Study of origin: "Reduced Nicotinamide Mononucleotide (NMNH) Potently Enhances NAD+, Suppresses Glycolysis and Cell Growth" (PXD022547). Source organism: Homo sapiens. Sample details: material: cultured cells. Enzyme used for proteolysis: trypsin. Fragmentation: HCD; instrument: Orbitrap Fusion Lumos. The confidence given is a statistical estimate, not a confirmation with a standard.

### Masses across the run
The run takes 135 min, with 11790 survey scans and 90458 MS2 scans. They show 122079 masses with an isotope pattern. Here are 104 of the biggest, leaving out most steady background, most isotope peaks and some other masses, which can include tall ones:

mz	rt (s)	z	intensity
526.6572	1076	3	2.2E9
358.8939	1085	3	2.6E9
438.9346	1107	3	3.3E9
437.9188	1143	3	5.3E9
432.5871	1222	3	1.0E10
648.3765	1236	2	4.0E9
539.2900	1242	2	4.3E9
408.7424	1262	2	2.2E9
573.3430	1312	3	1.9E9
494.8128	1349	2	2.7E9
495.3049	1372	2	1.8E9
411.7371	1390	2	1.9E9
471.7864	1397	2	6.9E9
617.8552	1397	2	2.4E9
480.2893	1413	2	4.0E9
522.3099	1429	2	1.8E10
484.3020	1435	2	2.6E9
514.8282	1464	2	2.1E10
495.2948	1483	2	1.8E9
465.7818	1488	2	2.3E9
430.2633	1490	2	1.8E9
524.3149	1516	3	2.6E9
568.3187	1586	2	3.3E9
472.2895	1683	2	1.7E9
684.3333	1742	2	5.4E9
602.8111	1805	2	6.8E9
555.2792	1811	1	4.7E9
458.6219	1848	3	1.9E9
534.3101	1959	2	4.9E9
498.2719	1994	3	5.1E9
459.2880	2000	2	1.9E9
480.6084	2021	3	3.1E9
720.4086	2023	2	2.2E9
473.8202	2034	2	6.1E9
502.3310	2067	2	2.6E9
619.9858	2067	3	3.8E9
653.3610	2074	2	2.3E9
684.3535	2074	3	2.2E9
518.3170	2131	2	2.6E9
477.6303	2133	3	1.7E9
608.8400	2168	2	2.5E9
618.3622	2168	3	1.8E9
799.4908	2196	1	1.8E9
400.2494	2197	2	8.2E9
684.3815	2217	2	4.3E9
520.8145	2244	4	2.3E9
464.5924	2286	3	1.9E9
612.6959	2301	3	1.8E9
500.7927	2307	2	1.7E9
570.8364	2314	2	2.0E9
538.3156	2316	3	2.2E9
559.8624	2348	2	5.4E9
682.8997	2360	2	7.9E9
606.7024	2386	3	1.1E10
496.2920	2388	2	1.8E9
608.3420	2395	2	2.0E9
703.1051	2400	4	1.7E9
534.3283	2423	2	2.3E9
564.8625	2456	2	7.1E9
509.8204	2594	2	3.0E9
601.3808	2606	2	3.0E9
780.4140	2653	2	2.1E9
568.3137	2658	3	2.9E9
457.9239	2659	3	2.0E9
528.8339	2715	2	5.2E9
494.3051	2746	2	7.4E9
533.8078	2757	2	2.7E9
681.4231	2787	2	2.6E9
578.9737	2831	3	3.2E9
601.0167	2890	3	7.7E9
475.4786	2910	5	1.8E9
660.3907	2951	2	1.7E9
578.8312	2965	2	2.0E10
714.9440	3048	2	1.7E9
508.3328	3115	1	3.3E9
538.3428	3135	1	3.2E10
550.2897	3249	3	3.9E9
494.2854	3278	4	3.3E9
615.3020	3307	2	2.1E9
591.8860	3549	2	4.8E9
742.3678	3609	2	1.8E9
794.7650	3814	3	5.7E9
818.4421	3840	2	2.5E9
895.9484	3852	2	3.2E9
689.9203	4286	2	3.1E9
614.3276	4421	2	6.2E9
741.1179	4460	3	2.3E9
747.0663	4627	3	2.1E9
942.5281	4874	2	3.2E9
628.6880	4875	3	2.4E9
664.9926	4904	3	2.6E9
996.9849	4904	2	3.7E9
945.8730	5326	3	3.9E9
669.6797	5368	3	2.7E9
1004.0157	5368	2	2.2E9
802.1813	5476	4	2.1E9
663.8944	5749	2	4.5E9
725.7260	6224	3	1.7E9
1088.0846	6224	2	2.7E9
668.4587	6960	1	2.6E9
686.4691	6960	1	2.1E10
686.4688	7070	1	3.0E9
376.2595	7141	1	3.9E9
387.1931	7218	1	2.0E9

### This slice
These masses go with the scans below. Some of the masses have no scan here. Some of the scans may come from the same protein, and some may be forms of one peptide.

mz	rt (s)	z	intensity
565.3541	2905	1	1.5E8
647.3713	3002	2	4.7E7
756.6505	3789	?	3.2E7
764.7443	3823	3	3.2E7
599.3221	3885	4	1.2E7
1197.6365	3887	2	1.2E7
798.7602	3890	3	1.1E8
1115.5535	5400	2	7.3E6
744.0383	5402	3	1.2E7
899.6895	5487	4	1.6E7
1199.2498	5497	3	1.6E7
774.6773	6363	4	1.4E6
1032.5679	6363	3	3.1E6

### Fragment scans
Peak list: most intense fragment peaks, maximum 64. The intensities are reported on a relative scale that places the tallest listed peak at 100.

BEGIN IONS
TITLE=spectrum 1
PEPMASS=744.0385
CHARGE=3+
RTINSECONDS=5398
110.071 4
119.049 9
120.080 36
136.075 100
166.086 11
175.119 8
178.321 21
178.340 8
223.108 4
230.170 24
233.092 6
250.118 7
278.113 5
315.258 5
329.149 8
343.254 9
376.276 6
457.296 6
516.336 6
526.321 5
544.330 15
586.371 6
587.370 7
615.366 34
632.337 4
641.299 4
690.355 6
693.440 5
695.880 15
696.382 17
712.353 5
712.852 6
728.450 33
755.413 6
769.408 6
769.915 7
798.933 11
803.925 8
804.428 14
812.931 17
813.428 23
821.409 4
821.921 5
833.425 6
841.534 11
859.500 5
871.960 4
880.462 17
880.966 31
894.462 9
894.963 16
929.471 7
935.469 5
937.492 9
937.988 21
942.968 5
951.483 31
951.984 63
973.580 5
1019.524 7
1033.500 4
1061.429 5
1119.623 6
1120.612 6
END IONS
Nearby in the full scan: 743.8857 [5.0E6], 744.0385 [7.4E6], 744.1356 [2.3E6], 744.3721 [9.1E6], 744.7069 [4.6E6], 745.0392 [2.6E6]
Proposed sequence: (+229.16)-LNSAIIYDRDFSYNYF
ID confidence: confident
From: Ribonucleoside-diphosphate reductase large subunit (RRM1, P23921)
Peak identities: 120.080: F immonium, 136.075: Y immonium, 166.086: y1, 230.170: intact tag, 250.118: internal-YN-CO, 278.113: internal-YN, 315.258: a1, 329.149: y2, 343.254: b1, 457.296: b2, 516.336: a3, 526.321: b3-H2O, 544.330: b3, 587.370: a4, 615.366: b4, 695.880: b10++, 696.382: b10++ isotope, 728.450: b5, 769.408: b11++, 769.915: b11++ isotope, 803.925: b12-H2O++, 804.428: b12-H2O++ isotope, 812.931: b12++, 813.428: b12++ isotope, 841.534: b6, 894.462: b13++, 894.963: b13++ isotope, 942.968: b14-NH3++, 951.483: b14++, 951.984: b14++ isotope, 1119.623: b8

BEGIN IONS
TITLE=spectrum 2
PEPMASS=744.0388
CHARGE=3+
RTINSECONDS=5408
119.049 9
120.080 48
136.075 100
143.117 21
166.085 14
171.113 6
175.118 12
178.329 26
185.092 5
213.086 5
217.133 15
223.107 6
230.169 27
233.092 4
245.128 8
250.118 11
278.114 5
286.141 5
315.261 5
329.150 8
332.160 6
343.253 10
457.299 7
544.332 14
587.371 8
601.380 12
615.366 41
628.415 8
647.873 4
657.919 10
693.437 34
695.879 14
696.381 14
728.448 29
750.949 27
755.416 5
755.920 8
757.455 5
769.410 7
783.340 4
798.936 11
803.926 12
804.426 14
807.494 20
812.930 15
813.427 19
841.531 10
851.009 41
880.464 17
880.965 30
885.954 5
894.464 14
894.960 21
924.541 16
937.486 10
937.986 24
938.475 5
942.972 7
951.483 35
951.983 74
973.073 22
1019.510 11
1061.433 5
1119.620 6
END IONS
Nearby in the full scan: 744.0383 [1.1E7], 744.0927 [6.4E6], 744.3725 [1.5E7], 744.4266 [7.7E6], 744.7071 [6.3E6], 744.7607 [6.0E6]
Same precursor as scan 1 and at about the same time. The peaks in common include scan 1's b8, b10++, b11++, b12++, b13++, b14++, y1 and y2.
Proposed sequence: (+229.16)-LNSAIIYDRDFSYNYF
ID confidence: confident
From: Ribonucleoside-diphosphate reductase large subunit (RRM1, P23921)
Peak identities: 120.080: F immonium, 136.075: Y immonium, 166.085: y1, 230.169: intact tag, 315.261: a1, 329.150: y2, 343.253: b1, 457.299: b2, 544.332: b3, 587.371: a4, 615.366: b4, 695.879: b10++, 696.381: b10++ isotope, 728.448: b5, 769.410: b11++, 803.926: b12-H2O++, 804.426: b12-NH3++, 812.930: b12++, 813.427: b12++ isotope, 841.531: b6, 885.954: b13-NH3++, 894.464: b13++, 894.960: b13++ isotope, 942.972: b14-NH3++, 951.483: b14++, 951.983: b14++ isotope, 1119.620: b8

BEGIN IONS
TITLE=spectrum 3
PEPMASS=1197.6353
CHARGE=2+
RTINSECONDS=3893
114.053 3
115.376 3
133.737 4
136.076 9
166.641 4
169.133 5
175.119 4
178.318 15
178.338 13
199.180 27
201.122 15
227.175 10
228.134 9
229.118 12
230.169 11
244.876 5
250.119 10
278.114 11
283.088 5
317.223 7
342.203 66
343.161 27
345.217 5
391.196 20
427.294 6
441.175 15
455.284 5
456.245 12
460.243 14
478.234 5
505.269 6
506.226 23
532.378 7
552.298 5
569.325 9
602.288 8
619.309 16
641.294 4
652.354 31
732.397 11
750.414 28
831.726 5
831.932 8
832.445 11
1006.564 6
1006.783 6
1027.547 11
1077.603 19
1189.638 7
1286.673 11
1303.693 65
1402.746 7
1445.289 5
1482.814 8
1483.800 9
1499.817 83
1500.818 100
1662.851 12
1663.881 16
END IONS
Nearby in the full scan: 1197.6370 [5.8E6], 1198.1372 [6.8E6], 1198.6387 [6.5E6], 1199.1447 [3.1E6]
Proposed sequence: IIDINYYPVPEAC(+57.02)LSNK(+229.16)R
ID confidence: confident
From: Ribonucleoside-diphosphate reductase large subunit (RRM1, P23921)
Peak identities: 136.076: Y immonium, 175.119: y1, 199.180: a2, 201.122: internal-LS, 227.175: b2, 228.134: internal-IN, 229.118: internal-ID, 230.169: intact tag, 250.119: internal-NY-CO, 278.114: internal-NY, 342.203: b3, 343.161: internal-DIN, 391.196: internal-INY, 427.294: a4, 441.175: internal-NYY, 455.284: b4, 456.245: internal-IDIN, 506.226: internal-DINY, 532.378: y2, 552.298: b5-NH3, 569.325: b5, 652.354: y9++, 732.397: b6, 750.414: y11++, 831.932: y12++, 1006.564: y6, 1077.603: y7, 1189.638: y8-NH3, 1286.673: y9-NH3, 1303.693: y9, 1402.746: y10, 1482.814: y11-NH3, 1499.817: y11, 1500.818: y11 isotope, 1662.851: y12

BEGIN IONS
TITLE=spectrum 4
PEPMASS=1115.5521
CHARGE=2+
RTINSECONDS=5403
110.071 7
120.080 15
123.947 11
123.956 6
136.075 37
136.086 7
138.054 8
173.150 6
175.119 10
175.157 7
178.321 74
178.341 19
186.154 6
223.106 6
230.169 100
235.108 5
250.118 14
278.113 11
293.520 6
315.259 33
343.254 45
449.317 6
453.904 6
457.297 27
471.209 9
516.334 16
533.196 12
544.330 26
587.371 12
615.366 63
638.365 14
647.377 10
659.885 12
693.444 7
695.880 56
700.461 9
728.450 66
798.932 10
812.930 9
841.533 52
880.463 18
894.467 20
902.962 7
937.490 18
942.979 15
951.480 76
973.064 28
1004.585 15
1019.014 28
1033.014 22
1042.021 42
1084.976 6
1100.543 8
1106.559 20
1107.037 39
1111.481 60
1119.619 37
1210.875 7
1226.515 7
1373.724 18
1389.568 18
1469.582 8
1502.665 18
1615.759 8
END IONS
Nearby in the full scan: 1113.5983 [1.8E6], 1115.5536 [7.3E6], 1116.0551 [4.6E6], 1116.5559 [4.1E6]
Same neutral mass as scan 1, in a different charge state and at about the same time. Shared peaks include scan 1's b4, b5, b6, b8, b10++, b12++, b13++ and b14++.
Proposed sequence: (+229.16)-LNSAIIYDRDFSYNYF
ID confidence: confident
From: Ribonucleoside-diphosphate reductase large subunit (RRM1, P23921)
Peak identities: 120.080: F immonium, 136.075: Y immonium, 230.169: intact tag, 235.108: internal-FS, 250.118: internal-YN-CO, 278.113: internal-YN, 315.259: a1, 343.254: b1, 457.297: b2, 516.334: a3, 544.330: b3, 587.371: a4, 615.366: b4, 638.365: b9++, 695.880: b10++, 728.450: b5, 812.930: b12++, 841.533: b6, 894.467: b13++, 942.979: b14-NH3++, 951.480: b14++, 1033.014: b15++, 1106.559: precursor-H2O++, 1107.037: precursor-NH3++, 1111.481: y8, 1119.619: b8, 1226.515: y9, 1373.724: b10-NH3, 1389.568: y10, 1502.665: y11

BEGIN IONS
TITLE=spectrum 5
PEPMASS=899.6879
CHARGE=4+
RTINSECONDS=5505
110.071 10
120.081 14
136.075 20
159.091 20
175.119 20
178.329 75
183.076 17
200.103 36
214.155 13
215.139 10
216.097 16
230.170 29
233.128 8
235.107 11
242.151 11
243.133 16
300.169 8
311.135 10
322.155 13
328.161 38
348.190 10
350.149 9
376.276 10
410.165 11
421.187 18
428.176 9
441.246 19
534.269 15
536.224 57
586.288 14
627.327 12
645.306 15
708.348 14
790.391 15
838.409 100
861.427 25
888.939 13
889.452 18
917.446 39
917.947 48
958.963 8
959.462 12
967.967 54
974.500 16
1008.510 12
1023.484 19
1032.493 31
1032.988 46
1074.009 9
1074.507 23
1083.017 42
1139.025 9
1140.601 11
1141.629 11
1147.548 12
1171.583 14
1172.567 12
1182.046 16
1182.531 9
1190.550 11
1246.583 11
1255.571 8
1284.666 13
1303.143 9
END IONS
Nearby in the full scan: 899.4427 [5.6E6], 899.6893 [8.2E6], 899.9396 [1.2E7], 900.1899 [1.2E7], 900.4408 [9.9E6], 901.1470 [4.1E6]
Proposed sequence: AQQLWYAIIESQTETGTPYMLYK(+229.16)DSC(+57.02)NR
ID confidence: confident
From: Ribonucleoside-diphosphate reductase large subunit (RRM1, P23921)
Peak identities: 136.075: Y immonium, 159.091: W immonium, 175.119: y1, 183.076: b2-NH3, 200.103: b2, 214.155: internal-QL-CO, 215.139: internal-IE-CO, 216.097: internal-SQ, 230.170: intact tag, 235.107: internal-YA, 242.151: internal-QL, 243.133: internal-IE, 300.169: a3, 311.135: b3-NH3, 322.155: internal-WY-CO, 328.161: b3, 348.190: internal-YAI, 350.149: internal-WY, 421.187: internal-WYA, 441.246: b4, 534.269: internal-LWYA, 536.224: y4, 586.288: y7++, 627.327: b5, 708.348: y9++, 790.391: b6, 838.409: y11++, 861.427: b7, 888.939: y12++, 917.446: y13++, 917.947: y13++ isotope, 958.963: y14-H2O++, 959.462: y14-NH3++, 967.967: y14++, 974.500: b8, 1008.510: y6, 1023.484: y15-H2O++, 1032.493: y15++, 1032.988: y15++ isotope, 1074.009: y16-H2O++, 1074.507: y16-NH3++, 1083.017: y16++, 1171.583: y7, 1182.046: y18-NH3++, 1190.550: y18++, 1246.583: y19-NH3++, 1284.666: y8

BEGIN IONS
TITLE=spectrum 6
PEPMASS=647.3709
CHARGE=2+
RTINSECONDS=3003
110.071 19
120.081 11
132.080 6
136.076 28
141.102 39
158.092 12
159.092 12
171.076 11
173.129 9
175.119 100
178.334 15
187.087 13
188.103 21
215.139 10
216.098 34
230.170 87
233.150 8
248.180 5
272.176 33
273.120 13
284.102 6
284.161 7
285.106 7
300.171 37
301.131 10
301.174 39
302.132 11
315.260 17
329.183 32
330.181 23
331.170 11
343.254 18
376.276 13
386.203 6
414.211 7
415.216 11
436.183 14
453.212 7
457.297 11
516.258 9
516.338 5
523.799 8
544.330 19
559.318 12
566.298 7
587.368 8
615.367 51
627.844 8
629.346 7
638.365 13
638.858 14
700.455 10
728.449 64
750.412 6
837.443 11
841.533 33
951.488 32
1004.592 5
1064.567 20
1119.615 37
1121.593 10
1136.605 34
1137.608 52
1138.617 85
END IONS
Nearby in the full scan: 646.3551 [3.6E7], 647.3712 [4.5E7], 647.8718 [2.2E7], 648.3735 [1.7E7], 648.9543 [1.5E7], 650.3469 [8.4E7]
Relative to scan 4, the neutral mass is about 936.36 Da lighter. The peaks in common include scan 4's b1, b2, b3, b4, b5, b6 and b8. Moved by the same mass: that scan's y8 to 175.119 (y1 here), y10 to 453.212 (y3 here), y11 to 566.298 (y4 here).
Proposed sequence: (+229.16)-LNSAIIYDR
ID confidence: confident
From: Ribonucleoside-diphosphate reductase large subunit (RRM1, P23921)
Peak identities: 136.076: Y immonium, 158.092: y1-NH3, 175.119: y1, 230.170: intact tag, 273.120: y2-NH3, 315.260: a1, 343.254: b1, 386.203: internal-NSAI, 436.183: y3-NH3, 453.212: y3, 457.297: b2, 516.338: a3, 544.330: b3, 566.298: y4, 587.368: a4, 615.367: b4, 638.365: precursor-H2O++, 638.858: precursor-NH3++, 700.455: a5, 728.449: b5, 750.412: y6, 837.443: y7, 841.533: b6, 951.488: y8, 1004.592: b7, 1119.615: b8

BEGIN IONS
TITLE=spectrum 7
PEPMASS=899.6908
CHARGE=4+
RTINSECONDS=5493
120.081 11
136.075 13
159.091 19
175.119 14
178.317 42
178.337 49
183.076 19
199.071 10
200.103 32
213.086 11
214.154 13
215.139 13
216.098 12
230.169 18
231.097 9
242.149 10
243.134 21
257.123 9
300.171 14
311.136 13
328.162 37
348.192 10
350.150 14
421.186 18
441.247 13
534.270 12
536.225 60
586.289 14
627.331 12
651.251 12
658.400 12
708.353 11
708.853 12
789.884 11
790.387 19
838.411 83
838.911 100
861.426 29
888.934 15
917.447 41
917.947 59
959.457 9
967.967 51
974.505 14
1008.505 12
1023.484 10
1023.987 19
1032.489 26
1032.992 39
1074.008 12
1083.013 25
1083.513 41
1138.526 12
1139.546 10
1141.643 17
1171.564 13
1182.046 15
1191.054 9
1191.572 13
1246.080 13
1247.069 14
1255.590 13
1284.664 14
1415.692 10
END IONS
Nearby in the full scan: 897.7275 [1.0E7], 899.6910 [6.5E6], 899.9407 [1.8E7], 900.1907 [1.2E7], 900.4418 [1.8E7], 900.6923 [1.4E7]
Same precursor as scan 5 and at about the same time. Shared peaks include scan 5's y8, y9++, y11++, y12++, y13++, y14++, y15++ and y16++.
Proposed sequence: AQQLWYAIIESQTETGTPYMLYK(+229.16)DSC(+57.02)NR
ID confidence: confident
From: Ribonucleoside-diphosphate reductase large subunit (RRM1, P23921)
Peak identities: 136.075: Y immonium, 159.091: W immonium, 175.119: y1, 183.076: b2-NH3, 200.103: b2, 213.086: internal-TE-H2O, 214.154: internal-QL-CO, 215.139: internal-IE-CO, 216.098: internal-SQ, 230.169: intact tag, 231.097: internal-TE, 242.149: internal-QL, 243.134: internal-IE, 257.123: internal-QQ, 300.171: internal-LW, 311.136: b3-NH3, 328.162: b3, 348.192: internal-YAI, 350.150: internal-WY, 421.186: internal-WYA, 441.247: b4, 534.270: internal-LWYA, 536.225: y4, 586.289: y7++, 627.331: b5, 651.251: y5, 708.353: y9++, 708.853: y9++ isotope, 789.884: y10++, 790.387: b6, 838.411: y11++, 838.911: y11++ isotope, 861.426: b7, 888.934: y12++, 917.447: y13++, 917.947: y13++ isotope, 959.457: y14-NH3++, 967.967: y14++, 974.505: b8, 1008.505: y6, 1023.484: y15-H2O++, 1023.987: y15-H2O++ isotope, 1032.489: y15++, 1032.992: y15++ isotope, 1074.008: y16-H2O++, 1083.013: y16++, 1083.513: y16++ isotope, 1138.526: y17-NH3++, 1171.564: y7, 1182.046: y18-NH3++, 1246.080: y19-H2O++, 1284.664: y8, 1415.692: y9

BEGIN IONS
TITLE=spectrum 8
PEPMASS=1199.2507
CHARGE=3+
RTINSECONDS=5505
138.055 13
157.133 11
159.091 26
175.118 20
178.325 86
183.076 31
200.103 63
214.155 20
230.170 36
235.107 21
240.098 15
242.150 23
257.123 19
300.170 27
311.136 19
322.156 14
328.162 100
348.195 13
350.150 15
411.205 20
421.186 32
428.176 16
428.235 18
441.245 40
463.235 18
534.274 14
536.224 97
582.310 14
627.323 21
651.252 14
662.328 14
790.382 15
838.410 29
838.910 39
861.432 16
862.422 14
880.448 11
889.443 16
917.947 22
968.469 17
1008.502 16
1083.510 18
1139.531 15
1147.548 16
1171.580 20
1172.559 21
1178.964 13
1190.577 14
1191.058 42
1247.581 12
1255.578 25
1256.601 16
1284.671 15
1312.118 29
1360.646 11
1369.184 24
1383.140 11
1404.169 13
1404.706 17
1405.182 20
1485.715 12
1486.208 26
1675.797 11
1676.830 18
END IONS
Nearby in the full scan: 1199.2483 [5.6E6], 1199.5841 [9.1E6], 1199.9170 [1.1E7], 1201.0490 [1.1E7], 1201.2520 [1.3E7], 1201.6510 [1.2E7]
The same neutral mass as scan 7, at another charge and at about the same time. The peaks in common include scan 7's b7, y1, y4, y5, y6, y7, y8 and y11++.
Proposed sequence: AQQLWYAIIESQTETGTPYMLYK(+229.16)DSC(+57.02)NR
ID confidence: confident
From: Ribonucleoside-diphosphate reductase large subunit (RRM1, P23921)
Peak identities: 159.091: W immonium, 175.118: y1, 183.076: b2-NH3, 200.103: b2, 230.170: intact tag, 300.170: a3, 311.136: b3-NH3, 328.162: b3, 421.186: internal-WYA, 441.245: b4, 463.235: internal-LWY, 534.274: internal-LWYA, 536.224: y4, 627.323: b5, 651.252: y5, 790.382: b6, 838.410: y11++, 838.910: y11++ isotope, 861.432: b7, 1008.502: y6, 1171.580: y7, 1190.577: y18++, 1284.671: y8, 1675.797: y11

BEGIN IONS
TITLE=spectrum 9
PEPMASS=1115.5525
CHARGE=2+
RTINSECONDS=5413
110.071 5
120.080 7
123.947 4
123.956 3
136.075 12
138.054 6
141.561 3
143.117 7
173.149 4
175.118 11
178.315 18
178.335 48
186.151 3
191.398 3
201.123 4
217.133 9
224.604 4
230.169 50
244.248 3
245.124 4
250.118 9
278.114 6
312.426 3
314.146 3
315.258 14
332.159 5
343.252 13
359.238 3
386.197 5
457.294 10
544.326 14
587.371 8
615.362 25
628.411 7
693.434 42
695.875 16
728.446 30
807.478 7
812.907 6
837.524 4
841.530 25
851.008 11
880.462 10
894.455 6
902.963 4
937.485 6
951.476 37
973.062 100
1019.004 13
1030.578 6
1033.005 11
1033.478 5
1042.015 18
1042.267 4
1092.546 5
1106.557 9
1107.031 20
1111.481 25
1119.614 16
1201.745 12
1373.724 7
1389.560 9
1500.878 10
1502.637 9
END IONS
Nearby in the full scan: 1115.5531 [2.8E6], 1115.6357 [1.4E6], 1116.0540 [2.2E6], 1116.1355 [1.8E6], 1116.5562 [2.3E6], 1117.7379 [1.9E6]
Same precursor as scan 4 and at about the same time. The peaks in common include that scan's b8, b10++, b13++, b14++, b15++, y8, y10 and y11.
Proposed sequence: (+229.16)-LNSAIIYDRDFSYNYF
ID confidence: confident
From: Ribonucleoside-diphosphate reductase large subunit (RRM1, P23921)
Peak identities: 120.080: F immonium, 136.075: Y immonium, 230.169: intact tag, 315.258: a1, 343.252: b1, 386.197: internal-NSAI, 457.294: b2, 544.326: b3, 587.371: a4, 615.362: b4, 695.875: b10++, 728.446: b5, 841.530: b6, 894.455: b13++, 951.476: b14++, 1033.005: b15++, 1107.031: precursor-NH3++, 1111.481: y8, 1119.614: b8, 1373.724: b10-NH3, 1389.560: y10, 1502.637: y11

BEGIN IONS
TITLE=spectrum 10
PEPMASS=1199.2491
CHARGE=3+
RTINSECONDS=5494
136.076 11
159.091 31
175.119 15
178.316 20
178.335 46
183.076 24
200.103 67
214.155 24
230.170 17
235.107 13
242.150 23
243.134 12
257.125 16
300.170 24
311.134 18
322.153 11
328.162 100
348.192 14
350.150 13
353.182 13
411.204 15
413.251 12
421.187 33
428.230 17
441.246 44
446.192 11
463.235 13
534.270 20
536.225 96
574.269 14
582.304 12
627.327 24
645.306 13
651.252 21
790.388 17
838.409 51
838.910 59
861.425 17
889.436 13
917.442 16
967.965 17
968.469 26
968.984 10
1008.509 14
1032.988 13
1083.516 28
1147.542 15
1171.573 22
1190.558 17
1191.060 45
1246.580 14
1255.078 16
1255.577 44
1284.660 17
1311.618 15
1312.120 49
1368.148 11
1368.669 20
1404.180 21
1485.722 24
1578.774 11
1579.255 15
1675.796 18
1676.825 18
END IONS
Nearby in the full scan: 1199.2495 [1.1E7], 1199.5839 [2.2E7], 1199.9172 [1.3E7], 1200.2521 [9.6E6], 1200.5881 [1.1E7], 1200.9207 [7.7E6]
Same neutral mass as scan 5, at another charge and at about the same time. Shared peaks include scan 5's y4, y6, y7, y8, y11++, y13++, y14++ and y18++.
Proposed sequence: AQQLWYAIIESQTETGTPYMLYK(+229.16)DSC(+57.02)NR
ID confidence: confident
From: Ribonucleoside-diphosphate reductase large subunit (RRM1, P23921)
Peak identities: 136.076: Y immonium, 159.091: W immonium, 175.119: y1, 183.076: b2-NH3, 200.103: b2, 214.155: internal-QL-CO, 230.170: intact tag, 235.107: internal-YA, 242.150: internal-QL, 243.134: internal-IE, 257.125: internal-QQ, 300.170: a3, 311.134: b3-NH3, 322.153: internal-WY-CO, 328.162: b3, 348.192: internal-YAI, 350.150: internal-WY, 413.251: a4, 421.187: internal-WYA, 428.230: internal-QLW, 441.246: b4, 463.235: internal-LWY, 534.270: internal-LWYA, 536.225: y4, 627.327: b5, 651.252: y5, 790.388: b6, 838.409: y11++, 838.910: y11++ isotope, 861.425: b7, 917.442: y13++, 967.965: y14++, 968.469: y14++ isotope, 1008.509: y6, 1171.573: y7, 1190.558: y18++, 1191.060: y18++ isotope, 1255.078: y19++, 1255.577: y19++ isotope, 1284.660: y8, 1311.618: y20++, 1578.774: y10

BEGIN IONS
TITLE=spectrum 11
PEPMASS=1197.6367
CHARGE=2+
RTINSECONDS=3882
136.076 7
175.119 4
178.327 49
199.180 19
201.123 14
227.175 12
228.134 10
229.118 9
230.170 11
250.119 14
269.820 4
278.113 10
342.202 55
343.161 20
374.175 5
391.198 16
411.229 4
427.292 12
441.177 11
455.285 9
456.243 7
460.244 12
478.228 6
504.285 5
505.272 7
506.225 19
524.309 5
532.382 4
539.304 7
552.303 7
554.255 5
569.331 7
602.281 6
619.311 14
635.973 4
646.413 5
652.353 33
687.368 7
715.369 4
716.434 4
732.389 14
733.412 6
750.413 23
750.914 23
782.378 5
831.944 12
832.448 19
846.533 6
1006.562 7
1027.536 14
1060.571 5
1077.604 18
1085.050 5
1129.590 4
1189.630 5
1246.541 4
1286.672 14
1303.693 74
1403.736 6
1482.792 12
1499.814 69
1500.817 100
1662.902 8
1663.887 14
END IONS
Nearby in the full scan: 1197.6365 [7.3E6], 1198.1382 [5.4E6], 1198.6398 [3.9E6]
The same precursor as scan 3 and at about the same time. The peaks in common include scan 3's y2, y6, y7, y9, y9++, y11, y11++ and y12++.
Proposed sequence: IIDINYYPVPEAC(+57.02)LSNK(+229.16)R
ID confidence: confident
From: Ribonucleoside-diphosphate reductase large subunit (RRM1, P23921)
Peak identities: 136.076: Y immonium, 175.119: y1, 199.180: a2, 201.123: internal-LS, 227.175: b2, 228.134: internal-IN, 229.118: internal-ID, 230.170: intact tag, 250.119: internal-NY-CO, 278.113: internal-NY, 342.202: b3, 343.161: internal-DIN, 391.198: internal-INY, 427.292: a4, 441.177: internal-NYY, 455.285: b4, 456.243: internal-IDIN, 506.225: internal-DINY, 532.382: y2, 552.303: b5-NH3, 569.331: b5, 646.413: y3, 652.353: y9++, 715.369: b6-NH3, 716.434: y4-NH3, 732.389: b6, 750.413: y11++, 750.914: y11++ isotope, 831.944: y12++, 832.448: y12++ isotope, 846.533: y5, 1006.562: y6, 1060.571: y7-NH3, 1077.604: y7, 1189.630: y8-NH3, 1286.672: y9-NH3, 1303.693: y9, 1482.792: y11-NH3, 1499.814: y11, 1500.817: y11 isotope, 1662.902: y12

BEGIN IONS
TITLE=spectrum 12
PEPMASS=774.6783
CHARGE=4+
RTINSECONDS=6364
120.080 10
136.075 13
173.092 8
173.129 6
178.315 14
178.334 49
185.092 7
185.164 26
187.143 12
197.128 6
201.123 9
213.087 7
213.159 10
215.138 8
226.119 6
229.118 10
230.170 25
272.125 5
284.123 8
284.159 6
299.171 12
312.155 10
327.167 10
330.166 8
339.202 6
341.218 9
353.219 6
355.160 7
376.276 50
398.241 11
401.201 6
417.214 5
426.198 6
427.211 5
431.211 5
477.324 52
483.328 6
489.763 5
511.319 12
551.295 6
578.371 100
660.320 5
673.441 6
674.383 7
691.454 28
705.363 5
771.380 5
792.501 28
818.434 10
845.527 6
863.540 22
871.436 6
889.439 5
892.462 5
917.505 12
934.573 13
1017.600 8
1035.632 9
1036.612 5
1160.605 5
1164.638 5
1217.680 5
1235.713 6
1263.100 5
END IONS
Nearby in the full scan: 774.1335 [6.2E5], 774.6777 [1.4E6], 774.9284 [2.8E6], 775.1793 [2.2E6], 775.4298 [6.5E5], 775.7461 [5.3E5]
Proposed sequence: VIQGLYSGVTTVELDTLAAETAATLTTK(+229.16)
ID confidence: confident
From: Ribonucleoside-diphosphate reductase large subunit (RRM1, P23921)
Peak identities: 136.075: Y immonium, 173.092: internal-TA, 173.129: internal-VT-CO, 185.164: a2, 187.143: internal-TL-CO, 197.128: internal-TL-H2O, 201.123: internal-VT, 213.159: b2, 215.138: internal-TL, 229.118: internal-VE, 230.170: intact tag, 272.125: internal-AAE, 299.171: internal-IQG, 312.155: internal-TVE-H2O, 330.166: internal-TVE, 341.218: b3, 376.276: y1, 398.241: b4, 401.201: internal-DTLA, 431.211: internal-TTVE, 477.324: y2, 483.328: a5, 511.319: b5, 578.371: y3, 673.441: y4-H2O, 674.383: b6, 691.454: y4, 792.501: y5, 818.434: b8, 845.527: y6-H2O, 863.540: y6, 917.505: b9, 934.573: y7, 1017.600: y8-H2O, 1035.632: y8, 1217.680: y10-H2O, 1235.713: y10

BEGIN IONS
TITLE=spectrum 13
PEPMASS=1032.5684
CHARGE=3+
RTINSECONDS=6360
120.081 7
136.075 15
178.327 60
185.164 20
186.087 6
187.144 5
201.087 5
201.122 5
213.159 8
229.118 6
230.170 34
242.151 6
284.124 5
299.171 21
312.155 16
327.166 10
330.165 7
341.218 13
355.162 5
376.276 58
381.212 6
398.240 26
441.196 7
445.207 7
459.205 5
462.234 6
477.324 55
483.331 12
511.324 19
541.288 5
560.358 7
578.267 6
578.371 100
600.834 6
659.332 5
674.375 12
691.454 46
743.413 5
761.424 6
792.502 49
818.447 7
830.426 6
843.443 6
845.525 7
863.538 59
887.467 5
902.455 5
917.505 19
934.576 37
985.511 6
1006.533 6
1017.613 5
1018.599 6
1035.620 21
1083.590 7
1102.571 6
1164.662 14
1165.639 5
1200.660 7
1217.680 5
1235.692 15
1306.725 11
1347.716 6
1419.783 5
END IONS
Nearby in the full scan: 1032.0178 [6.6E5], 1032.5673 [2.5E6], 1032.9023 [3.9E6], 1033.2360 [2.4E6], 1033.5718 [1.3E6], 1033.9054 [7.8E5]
Same neutral mass as scan 12, at another charge and at about the same time. Recurring here: scan 12's y2, y3, y4, y5, y6, y7, y8 and y10.
Proposed sequence: VIQGLYSGVTTVELDTLAAETAATLTTK(+229.16)
ID confidence: confident
From: Ribonucleoside-diphosphate reductase large subunit (RRM1, P23921)
Peak identities: 136.075: Y immonium, 185.164: a2, 186.087: internal-QG, 201.087: internal-AE, 201.122: internal-VT, 213.159: b2, 229.118: internal-VE, 230.170: intact tag, 242.151: internal-IQ, 299.171: internal-IQG, 312.155: internal-TVE-H2O, 330.165: internal-TVE, 341.218: b3, 376.276: y1, 381.212: b4-NH3, 398.240: b4, 459.205: internal-ELDT, 462.234: internal-QGLY, 477.324: y2, 483.331: a5, 511.324: b5, 560.358: y3-H2O, 578.371: y3, 691.454: y4, 743.413: b7-H2O, 761.424: b7, 792.502: y5, 818.447: b8, 845.525: y6-H2O, 863.538: y6, 917.505: b9, 934.576: y7, 1017.613: y8-H2O, 1018.599: y8-NH3, 1035.620: y8, 1102.571: b11-NH3, 1164.662: y9, 1200.660: b12-H2O, 1217.680: y10-H2O, 1235.692: y10, 1306.725: y11, 1347.716: b13

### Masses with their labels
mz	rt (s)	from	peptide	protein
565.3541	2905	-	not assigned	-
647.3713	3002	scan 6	(+229.16)-LNSAIIYDR	RRM1
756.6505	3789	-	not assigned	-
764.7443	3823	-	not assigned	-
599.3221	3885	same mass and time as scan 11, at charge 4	IIDINYYPVPEAC(+57.02)LSNK(+229.16)R	RRM1
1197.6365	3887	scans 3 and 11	IIDINYYPVPEAC(+57.02)LSNK(+229.16)R	RRM1
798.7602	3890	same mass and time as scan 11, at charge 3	IIDINYYPVPEAC(+57.02)LSNK(+229.16)R	RRM1
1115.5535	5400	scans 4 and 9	(+229.16)-LNSAIIYDRDFSYNYF	RRM1
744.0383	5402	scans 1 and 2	(+229.16)-LNSAIIYDRDFSYNYF	RRM1
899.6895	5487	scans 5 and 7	AQQLWYAIIESQTETGTPYMLYK(+229.16)DSC(+57.02)NR	RRM1
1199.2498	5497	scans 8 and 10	AQQLWYAIIESQTETGTPYMLYK(+229.16)DSC(+57.02)NR	RRM1
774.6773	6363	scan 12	VIQGLYSGVTTVELDTLAAETAATLTTK(+229.16)	RRM1
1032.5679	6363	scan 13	VIQGLYSGVTTVELDTLAAETAATLTTK(+229.16)	RRM1

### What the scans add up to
- Scans 1, 2, 3, 4, 5, 6, 7, 8, 9, 10, 11, 12 and 13: 5 peptides of Ribonucleoside-diphosphate reductase large subunit (RRM1, P23921). These scans cover residues 43-70, 131-146, 386-413 and 480-497 of its 792 residues.